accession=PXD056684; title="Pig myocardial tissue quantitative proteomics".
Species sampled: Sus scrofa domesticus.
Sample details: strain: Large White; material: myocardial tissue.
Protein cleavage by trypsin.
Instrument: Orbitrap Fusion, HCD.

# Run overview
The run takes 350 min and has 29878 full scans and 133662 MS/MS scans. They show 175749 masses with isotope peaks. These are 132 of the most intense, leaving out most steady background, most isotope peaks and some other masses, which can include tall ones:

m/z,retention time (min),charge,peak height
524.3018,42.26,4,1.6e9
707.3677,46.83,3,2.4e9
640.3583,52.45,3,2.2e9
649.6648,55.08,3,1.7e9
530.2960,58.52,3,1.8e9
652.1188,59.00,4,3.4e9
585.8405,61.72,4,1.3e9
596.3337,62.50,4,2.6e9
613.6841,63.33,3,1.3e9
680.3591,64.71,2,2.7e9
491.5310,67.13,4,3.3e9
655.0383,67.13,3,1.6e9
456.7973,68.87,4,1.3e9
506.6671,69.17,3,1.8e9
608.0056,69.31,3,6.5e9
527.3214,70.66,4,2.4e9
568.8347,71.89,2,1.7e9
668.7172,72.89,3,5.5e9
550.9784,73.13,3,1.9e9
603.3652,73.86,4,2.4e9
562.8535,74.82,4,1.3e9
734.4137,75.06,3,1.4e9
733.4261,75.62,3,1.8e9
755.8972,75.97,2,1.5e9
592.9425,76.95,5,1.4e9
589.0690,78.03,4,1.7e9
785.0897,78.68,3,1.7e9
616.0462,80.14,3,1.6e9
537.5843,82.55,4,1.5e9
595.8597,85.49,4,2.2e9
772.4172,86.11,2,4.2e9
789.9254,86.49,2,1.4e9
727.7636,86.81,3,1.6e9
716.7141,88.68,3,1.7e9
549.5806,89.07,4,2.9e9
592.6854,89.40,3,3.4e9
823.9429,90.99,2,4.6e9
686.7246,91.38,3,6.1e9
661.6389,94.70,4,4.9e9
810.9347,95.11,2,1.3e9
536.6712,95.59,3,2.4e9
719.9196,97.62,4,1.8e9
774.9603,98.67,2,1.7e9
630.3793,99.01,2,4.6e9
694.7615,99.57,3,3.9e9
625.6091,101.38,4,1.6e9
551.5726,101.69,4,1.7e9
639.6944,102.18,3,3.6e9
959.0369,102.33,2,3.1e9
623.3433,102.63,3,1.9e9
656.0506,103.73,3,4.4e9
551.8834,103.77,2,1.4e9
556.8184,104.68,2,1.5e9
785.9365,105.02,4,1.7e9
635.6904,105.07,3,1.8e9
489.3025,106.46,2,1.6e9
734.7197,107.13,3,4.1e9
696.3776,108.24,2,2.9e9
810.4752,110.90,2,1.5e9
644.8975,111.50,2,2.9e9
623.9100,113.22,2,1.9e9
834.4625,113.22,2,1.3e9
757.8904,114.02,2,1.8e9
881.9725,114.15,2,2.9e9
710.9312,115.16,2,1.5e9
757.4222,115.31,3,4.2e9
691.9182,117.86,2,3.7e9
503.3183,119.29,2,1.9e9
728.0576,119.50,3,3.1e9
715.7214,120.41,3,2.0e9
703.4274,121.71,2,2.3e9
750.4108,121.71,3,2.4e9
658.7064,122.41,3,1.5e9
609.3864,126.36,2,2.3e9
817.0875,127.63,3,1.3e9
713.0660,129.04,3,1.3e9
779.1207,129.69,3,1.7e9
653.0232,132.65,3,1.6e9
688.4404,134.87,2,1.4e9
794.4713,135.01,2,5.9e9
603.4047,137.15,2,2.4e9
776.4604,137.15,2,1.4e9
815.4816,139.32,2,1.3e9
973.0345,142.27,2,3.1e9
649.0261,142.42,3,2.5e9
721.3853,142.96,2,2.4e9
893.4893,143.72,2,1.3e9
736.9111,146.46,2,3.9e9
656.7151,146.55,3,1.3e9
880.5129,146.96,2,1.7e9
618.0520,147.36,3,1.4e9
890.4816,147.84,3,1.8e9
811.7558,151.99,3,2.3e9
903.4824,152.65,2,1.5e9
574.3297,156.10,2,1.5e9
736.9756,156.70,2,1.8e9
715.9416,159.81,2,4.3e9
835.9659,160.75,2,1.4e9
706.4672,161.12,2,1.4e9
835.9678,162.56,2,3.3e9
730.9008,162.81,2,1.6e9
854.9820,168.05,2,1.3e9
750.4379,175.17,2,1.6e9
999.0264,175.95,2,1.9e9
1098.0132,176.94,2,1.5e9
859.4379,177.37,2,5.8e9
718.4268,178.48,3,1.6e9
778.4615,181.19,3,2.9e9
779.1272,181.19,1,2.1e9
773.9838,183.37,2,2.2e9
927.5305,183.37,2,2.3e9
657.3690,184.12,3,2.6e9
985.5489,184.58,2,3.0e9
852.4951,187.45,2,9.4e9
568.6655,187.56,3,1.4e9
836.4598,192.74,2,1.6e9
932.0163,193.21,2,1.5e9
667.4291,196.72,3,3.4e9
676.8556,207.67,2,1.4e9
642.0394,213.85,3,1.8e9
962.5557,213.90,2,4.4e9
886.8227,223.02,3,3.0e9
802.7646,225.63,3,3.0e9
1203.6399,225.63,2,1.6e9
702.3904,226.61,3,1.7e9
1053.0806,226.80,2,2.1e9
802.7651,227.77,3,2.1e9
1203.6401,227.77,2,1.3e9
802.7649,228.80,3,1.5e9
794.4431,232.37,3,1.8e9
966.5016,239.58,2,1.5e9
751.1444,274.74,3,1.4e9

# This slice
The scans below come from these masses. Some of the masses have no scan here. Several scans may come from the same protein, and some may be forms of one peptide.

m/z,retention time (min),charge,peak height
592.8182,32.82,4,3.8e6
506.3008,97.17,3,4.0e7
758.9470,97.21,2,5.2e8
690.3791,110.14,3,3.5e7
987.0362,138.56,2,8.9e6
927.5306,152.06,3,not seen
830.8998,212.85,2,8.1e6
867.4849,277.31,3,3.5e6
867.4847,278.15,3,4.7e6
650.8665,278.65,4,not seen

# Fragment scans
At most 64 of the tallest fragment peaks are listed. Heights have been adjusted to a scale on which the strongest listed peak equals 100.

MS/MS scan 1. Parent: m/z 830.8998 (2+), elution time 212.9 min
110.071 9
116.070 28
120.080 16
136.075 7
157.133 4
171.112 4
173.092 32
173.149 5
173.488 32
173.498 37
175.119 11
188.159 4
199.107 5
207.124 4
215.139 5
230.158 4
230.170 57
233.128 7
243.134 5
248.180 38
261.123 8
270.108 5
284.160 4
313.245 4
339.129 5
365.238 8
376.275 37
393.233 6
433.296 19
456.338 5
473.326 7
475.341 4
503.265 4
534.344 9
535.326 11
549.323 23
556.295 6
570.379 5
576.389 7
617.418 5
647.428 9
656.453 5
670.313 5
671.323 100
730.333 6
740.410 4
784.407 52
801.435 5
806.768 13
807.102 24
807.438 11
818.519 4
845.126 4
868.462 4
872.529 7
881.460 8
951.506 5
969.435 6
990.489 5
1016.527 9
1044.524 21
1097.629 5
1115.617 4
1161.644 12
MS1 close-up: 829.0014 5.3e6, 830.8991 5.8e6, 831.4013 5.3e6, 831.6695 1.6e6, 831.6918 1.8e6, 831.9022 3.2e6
Fragment ions:
116.070  y1 +P
173.092  y2 +G
393.233  b1 +[TMT6plex]-Y
556.295  b2 +Y
671.323  b3 +D
784.407  b4 +I
881.460  b5 +P
1044.524  b6 +Y
270.108  y3-H2O
365.238  a1
1016.527  a6
136.075  immonium Y
230.170  intact tag
Best match: [TMT6plex]-YYDIPYIESDGP
Match probability: 99%
From: Small membrane A-kinase anchor protein (C15H2orf88, A0A8D0SAJ7)

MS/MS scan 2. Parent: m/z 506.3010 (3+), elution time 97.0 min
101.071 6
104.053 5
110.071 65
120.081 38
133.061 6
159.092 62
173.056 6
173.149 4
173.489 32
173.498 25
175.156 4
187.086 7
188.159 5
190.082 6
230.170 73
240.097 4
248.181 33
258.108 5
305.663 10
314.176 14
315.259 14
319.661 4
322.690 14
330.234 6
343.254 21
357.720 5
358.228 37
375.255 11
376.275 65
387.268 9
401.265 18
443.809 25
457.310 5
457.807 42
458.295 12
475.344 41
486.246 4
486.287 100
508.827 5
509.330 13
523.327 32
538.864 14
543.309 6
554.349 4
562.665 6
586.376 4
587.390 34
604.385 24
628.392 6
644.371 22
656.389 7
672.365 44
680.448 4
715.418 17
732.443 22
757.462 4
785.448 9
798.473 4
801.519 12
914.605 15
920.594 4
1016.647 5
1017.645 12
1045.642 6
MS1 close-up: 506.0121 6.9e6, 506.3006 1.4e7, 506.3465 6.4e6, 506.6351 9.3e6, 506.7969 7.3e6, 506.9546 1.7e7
Fragment ions:
376.275  y1 +K[TMT6plex]
475.344  y2 +V
604.385  y3 +E
732.443  y4 +Q
358.228  b1 +[TMT6plex]-Q
486.287  b2 +Q
672.365  b3 +W
785.448  b4 +L
586.376  y3-H2O
715.418  y4-NH3
357.720  y4-H2O^2
330.234  a1
458.295  a2
644.371  a3
240.097  internal QE-H2O
258.108  internal QE
101.071  immonium Q
159.092  immonium W
230.170  intact tag
Best match: [TMT6plex]-QQWLQEVK[TMT6plex]
Match probability: 99%
From: Aspartate aminotransferase, mitochondrial (GOT2, P00506)

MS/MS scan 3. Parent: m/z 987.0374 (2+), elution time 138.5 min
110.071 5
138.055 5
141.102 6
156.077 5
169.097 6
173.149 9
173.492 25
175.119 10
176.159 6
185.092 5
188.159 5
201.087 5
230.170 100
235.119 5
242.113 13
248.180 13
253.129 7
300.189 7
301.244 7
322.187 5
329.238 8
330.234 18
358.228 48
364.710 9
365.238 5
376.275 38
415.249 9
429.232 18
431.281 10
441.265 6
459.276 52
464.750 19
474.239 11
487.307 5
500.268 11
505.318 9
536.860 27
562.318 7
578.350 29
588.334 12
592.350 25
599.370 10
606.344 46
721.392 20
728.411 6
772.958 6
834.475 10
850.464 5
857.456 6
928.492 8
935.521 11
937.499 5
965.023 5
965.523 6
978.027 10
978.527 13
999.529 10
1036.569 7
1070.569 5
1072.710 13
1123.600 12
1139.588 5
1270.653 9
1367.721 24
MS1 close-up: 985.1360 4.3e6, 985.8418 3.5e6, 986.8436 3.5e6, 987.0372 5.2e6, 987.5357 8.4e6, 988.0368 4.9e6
Fragment ions:
376.275  y1 +K[TMT6plex]
505.318  y2 +E
592.350  y3 +S
721.392  y4 +E
834.475  y5 +I
935.521  y6 +T
1036.569  y7 +T
1123.600  y8 +S
1367.721  y10 +PF
358.228  b1 +[TMT6plex]-Q
459.276  b2 +T
606.344  b3 +F
850.464  b5 +PF
937.499  b6 +S
1139.588  b8 +TT
487.307  y2-H2O
441.265  b2-H2O
588.334  b3-H2O
330.234  a1
431.281  a2
578.350  a3
978.027  p-H2O^2
978.527  p-NH3^2
230.170  intact tag
Best match: [TMT6plex]-QTFPFSTTIESEK[TMT6plex]
Match probability: 99%
From: Small membrane A-kinase anchor protein (C15H2orf88, A0A8D0SAJ7)

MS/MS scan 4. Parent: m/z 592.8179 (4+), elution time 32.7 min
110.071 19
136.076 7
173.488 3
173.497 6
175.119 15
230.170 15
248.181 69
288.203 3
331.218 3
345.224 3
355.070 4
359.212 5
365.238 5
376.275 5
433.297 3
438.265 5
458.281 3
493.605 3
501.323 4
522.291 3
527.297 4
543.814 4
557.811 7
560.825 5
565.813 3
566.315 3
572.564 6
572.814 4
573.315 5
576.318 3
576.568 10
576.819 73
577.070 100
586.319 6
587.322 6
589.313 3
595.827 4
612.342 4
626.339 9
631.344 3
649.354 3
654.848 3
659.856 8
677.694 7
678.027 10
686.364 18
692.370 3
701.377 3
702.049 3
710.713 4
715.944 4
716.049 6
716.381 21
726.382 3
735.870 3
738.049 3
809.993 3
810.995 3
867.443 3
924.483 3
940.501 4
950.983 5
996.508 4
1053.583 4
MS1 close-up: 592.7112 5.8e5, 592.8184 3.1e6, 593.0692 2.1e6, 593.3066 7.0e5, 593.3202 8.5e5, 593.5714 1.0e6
Fragment ions: -
Best match: no peptide assigned

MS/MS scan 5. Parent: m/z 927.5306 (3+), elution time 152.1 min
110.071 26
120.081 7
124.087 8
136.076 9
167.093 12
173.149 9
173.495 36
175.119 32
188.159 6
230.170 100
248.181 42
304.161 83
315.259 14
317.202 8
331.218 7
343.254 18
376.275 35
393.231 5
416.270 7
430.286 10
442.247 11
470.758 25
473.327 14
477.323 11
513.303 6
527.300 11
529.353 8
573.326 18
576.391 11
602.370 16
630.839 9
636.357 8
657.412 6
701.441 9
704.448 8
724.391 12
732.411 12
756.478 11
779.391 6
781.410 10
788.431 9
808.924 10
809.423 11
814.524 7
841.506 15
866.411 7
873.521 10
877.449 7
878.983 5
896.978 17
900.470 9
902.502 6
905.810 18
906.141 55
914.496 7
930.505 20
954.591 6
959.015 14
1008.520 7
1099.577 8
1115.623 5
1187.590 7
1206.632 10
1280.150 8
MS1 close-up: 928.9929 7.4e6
Fragment ions:
376.275  y1 +K[TMT6plex]
477.323  y2 +T
576.391  y3 +V
704.448  y4 +Q
841.506  y5 +H
954.591  y6 +I
343.254  b1 +[TMT6plex]-I
430.286  b2 +S
529.353  b3 +V
657.412  b5 +AG
756.478  b6 +V
1115.623  b10
315.259  a1
110.071  immonium H
136.076  immonium Y
230.170  intact tag
Best match: [TMT6plex]-ISVAGVTSGNVGYLAHAIHQVTK[TMT6plex]
Match probability: 99%
From: Aspartate aminotransferase, mitochondrial (GOT2, P00506)

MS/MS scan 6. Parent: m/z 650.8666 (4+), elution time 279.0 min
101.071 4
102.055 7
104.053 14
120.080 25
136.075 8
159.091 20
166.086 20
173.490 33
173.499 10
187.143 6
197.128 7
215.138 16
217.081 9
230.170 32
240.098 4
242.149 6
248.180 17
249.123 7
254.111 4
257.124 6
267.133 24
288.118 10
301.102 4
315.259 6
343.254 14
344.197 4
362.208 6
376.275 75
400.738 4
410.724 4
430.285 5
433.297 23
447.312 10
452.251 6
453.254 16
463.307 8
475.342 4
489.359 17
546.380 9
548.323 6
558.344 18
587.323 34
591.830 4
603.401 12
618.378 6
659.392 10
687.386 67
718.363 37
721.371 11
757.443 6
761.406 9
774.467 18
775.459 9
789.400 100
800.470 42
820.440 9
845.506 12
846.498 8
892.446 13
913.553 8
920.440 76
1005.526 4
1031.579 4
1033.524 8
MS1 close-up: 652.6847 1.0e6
Fragment ions:
376.275  y1 +K[TMT6plex]
489.359  y2 +I
603.401  y3 +N
774.467  y5 +GN
845.506  y6 +A
1031.579  y7 +W
343.254  b1 +[TMT6plex]-L
430.285  b2 +S
558.344  b3 +Q
687.386  b4 +E
800.470  b5 +I
913.553  b6 +L
757.443  y5-NH3
315.259  a1
659.392  a4
288.118  internal TDA
101.071  immonium Q
102.055  immonium E
159.091  immonium W
230.170  intact tag
Best match: [TMT6plex]-LSQEILTDALQQWAGNNIK[TMT6plex]
Match probability: 99%
From: Small membrane A-kinase anchor protein (C15H2orf88, A0A8D0SAJ7)

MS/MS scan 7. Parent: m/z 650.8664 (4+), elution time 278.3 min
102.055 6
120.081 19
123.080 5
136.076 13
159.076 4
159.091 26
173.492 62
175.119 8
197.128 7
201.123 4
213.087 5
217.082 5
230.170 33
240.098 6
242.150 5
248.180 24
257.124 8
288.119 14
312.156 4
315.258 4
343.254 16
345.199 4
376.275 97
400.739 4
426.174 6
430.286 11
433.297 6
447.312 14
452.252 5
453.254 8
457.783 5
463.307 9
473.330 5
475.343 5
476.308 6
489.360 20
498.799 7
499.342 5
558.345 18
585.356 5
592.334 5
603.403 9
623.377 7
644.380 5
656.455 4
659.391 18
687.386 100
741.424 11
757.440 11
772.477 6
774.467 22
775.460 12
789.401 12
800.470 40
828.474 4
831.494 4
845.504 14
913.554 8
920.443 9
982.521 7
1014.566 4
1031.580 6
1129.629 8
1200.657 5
Same precursor as scan 6. Shared peaks include that scan's b5, b6, y1, y2, y3, y5, y6 and y7.
Fragment ions:
376.275  y1 +K[TMT6plex]
489.360  y2 +I
603.403  y3 +N
774.467  y5 +GN
845.504  y6 +A
1031.580  y7 +W
343.254  b1 +[TMT6plex]-L
430.286  b2 +S
558.345  b3 +Q
687.386  b4 +E
800.470  b5 +I
913.554  b6 +L
1129.629  b8 +TD
1200.657  b9 +A
757.440  y5-NH3
828.474  y6-NH3
315.258  a1
659.391  a4
772.477  a5
217.082  internal TD
242.150  internal LQ
257.124  internal QQ
288.119  internal TDA
102.055  immonium E
159.091  immonium W
230.170  intact tag
Best match: [TMT6plex]-LSQEILTDALQQWAGNNIK[TMT6plex]
Match probability: 99%
From: Small membrane A-kinase anchor protein (C15H2orf88, A0A8D0SAJ7)

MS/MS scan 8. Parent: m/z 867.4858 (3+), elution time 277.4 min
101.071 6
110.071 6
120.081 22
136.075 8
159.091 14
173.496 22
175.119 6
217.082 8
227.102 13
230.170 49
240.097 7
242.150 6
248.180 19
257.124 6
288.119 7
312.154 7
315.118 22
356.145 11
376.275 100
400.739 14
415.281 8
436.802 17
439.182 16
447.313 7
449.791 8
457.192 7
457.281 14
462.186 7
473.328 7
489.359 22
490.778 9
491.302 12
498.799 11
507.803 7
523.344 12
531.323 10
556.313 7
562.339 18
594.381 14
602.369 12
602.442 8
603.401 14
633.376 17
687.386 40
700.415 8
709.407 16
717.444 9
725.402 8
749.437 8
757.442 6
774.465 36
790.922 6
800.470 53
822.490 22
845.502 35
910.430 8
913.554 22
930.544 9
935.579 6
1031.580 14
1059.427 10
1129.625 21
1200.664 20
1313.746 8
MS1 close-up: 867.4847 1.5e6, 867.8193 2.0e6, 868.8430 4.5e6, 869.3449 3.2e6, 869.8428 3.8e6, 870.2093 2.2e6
The same neutral mass as scan 7, in a different charge state. Recurring here: that scan's b8, b9, y1, y2, y3, y5, y6 and y7.
Fragment ions:
376.275  y1 +K[TMT6plex]
489.359  y2 +I
603.401  y3 +N
717.444  y4 +N
774.465  y5 +G
845.502  y6 +A
1031.580  y7 +W
687.386  b4
800.470  b5 +I
913.554  b6 +L
1129.625  b8 +TD
1200.664  b9 +A
1313.746  b10 +L
700.415  y4-NH3
757.442  y5-NH3
217.082  internal TD
242.150  internal LQ
257.124  internal QQ
288.119  internal TDA
101.071  immonium Q
159.091  immonium W
230.170  intact tag
Best match: [TMT6plex]-LSQEILTDALQQWAGNNIK[TMT6plex]
Match probability: 99%
From: Small membrane A-kinase anchor protein (C15H2orf88, A0A8D0SAJ7)

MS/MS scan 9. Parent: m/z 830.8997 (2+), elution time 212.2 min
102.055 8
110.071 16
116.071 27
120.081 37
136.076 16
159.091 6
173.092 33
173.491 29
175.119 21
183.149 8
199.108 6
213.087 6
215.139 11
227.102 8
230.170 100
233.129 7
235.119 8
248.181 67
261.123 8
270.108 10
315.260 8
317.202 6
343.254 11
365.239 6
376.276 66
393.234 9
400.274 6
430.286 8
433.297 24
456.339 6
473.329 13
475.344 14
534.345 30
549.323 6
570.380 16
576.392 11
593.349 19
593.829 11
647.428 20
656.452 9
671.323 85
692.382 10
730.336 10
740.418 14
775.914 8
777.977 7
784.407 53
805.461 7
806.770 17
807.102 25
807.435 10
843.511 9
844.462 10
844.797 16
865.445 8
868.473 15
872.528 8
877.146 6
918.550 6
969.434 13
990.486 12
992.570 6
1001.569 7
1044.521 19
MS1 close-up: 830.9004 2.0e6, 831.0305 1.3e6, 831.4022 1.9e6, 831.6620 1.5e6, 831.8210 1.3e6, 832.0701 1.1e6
Same precursor as scan 1. Shared peaks include that scan's b1, b3, b4, b6, y1 and y2.
Fragment ions:
116.071  y1 +P
173.092  y2 +G
990.486  y9
393.234  b1 +[TMT6plex]-Y
671.323  b3 +YD
784.407  b4 +I
1044.521  b6 +PY
270.108  y3-H2O
365.239  a1
102.055  immonium E
136.076  immonium Y
230.170  intact tag
Best match: [TMT6plex]-YYDIPYIESDGP
Match probability: 99%
From: Small membrane A-kinase anchor protein (C15H2orf88, A0A8D0SAJ7)

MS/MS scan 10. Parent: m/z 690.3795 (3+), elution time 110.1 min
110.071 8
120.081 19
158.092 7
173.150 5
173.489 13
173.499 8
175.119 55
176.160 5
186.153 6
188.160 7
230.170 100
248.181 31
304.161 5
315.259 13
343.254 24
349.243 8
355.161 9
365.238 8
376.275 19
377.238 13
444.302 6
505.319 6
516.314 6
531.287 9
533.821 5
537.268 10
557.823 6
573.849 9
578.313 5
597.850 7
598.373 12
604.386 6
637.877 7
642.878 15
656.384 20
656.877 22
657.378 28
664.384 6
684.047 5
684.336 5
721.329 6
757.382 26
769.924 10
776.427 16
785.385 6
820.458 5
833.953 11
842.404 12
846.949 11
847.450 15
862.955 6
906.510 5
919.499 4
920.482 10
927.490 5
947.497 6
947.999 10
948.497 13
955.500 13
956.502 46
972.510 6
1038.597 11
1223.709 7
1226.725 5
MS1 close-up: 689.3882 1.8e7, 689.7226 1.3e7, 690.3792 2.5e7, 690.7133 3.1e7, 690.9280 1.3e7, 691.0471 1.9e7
Fragment ions:
175.119  y1 +R
304.161  y2 +E
531.287  y4 +QV
757.382  y6 +PE
557.823  y7^2 +K[TMT6plex]
642.878  y9^2 +GI
846.949  y12^2 +C[Carbamidomethyl]FT
377.238  b1 +[TMT6plex]-F
537.268  b2 +C[Carbamidomethyl]
684.336  b3 +F
785.385  b4 +T
842.404  b5 +G
656.877  b7^2 +IK[TMT6plex]
769.924  b9^2 +PE
833.953  b10^2 +Q
158.092  y1-NH3
349.243  a1
355.161  internal PEQ
120.081  immonium F
230.170  intact tag
657.378  b7^2+i
847.450  y12^2+i
Best match: [TMT6plex]-FC[Carbamidomethyl]FTGIK[TMT6plex]PEQVER
Match probability: 99%
From: Aspartate aminotransferase, mitochondrial (GOT2, P00506)

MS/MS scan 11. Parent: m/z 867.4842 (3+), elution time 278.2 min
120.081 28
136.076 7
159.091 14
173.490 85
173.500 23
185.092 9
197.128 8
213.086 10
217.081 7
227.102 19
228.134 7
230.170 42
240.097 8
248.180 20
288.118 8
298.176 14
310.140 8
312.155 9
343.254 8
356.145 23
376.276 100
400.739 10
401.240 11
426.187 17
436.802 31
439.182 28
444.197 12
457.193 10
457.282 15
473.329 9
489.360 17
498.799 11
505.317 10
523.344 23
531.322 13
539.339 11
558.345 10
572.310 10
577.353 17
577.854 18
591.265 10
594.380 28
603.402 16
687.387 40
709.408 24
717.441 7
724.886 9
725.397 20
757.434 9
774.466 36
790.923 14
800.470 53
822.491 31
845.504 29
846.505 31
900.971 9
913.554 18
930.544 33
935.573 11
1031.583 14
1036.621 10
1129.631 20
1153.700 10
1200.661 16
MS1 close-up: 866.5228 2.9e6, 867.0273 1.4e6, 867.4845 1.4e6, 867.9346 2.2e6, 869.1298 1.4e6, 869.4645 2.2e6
The same precursor as scan 8. The peaks in common include scan 8's b9, y1, y2, y3, y4, y5, y6 and y7.
Fragment ions:
376.276  y1 +K[TMT6plex]
489.360  y2 +I
603.402  y3 +N
717.441  y4 +N
774.466  y5 +G
845.504  y6 +A
1031.583  y7 +W
343.254  b1 +[TMT6plex]-L
558.345  b3 +SQ
687.387  b4 +E
800.470  b5 +I
913.554  b6 +L
1129.631  b8 +TD
1200.661  b9 +A
757.434  y5-NH3
288.118  internal TDA
159.091  immonium W
230.170  intact tag
846.505  y6+i
Best match: [TMT6plex]-LSQEILTDALQQWAGNNIK[TMT6plex]
Match probability: 99%
From: Small membrane A-kinase anchor protein (C15H2orf88, A0A8D0SAJ7)

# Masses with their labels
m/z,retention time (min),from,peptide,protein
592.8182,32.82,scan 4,unlabelled,-
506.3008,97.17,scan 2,[TMT6plex]-QQWLQEVK[TMT6plex],GOT2
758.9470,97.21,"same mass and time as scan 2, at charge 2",[TMT6plex]-QQWLQEVK[TMT6plex],GOT2
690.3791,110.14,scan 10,[TMT6plex]-FC[Carbamidomethyl]FTGIK[TMT6plex]PEQVER,GOT2
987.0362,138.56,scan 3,[TMT6plex]-QTFPFSTTIESEK[TMT6plex],C15H2orf88
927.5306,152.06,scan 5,[TMT6plex]-ISVAGVTSGNVGYLAHAIHQVTK[TMT6plex],GOT2
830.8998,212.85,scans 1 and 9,[TMT6plex]-YYDIPYIESDGP,C15H2orf88
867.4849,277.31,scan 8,[TMT6plex]-LSQEILTDALQQWAGNNIK[TMT6plex],C15H2orf88
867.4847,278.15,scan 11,[TMT6plex]-LSQEILTDALQQWAGNNIK[TMT6plex],C15H2orf88
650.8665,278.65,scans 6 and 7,[TMT6plex]-LSQEILTDALQQWAGNNIK[TMT6plex],C15H2orf88

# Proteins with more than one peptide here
- Scans 1, 3, 6, 7, 8, 9 and 11: 3 peptides of Small membrane A-kinase anchor protein (C15H2orf88, A0A8D0SAJ7). These scans cover residues 8-20 and 65-95 of its 95 residues.
- Scans 2, 5 and 10: 3 peptides of Aspartate aminotransferase, mitochondrial (GOT2, P00506). These scans cover residues 338-345, 381-393 and 408-430 of its 430 residues.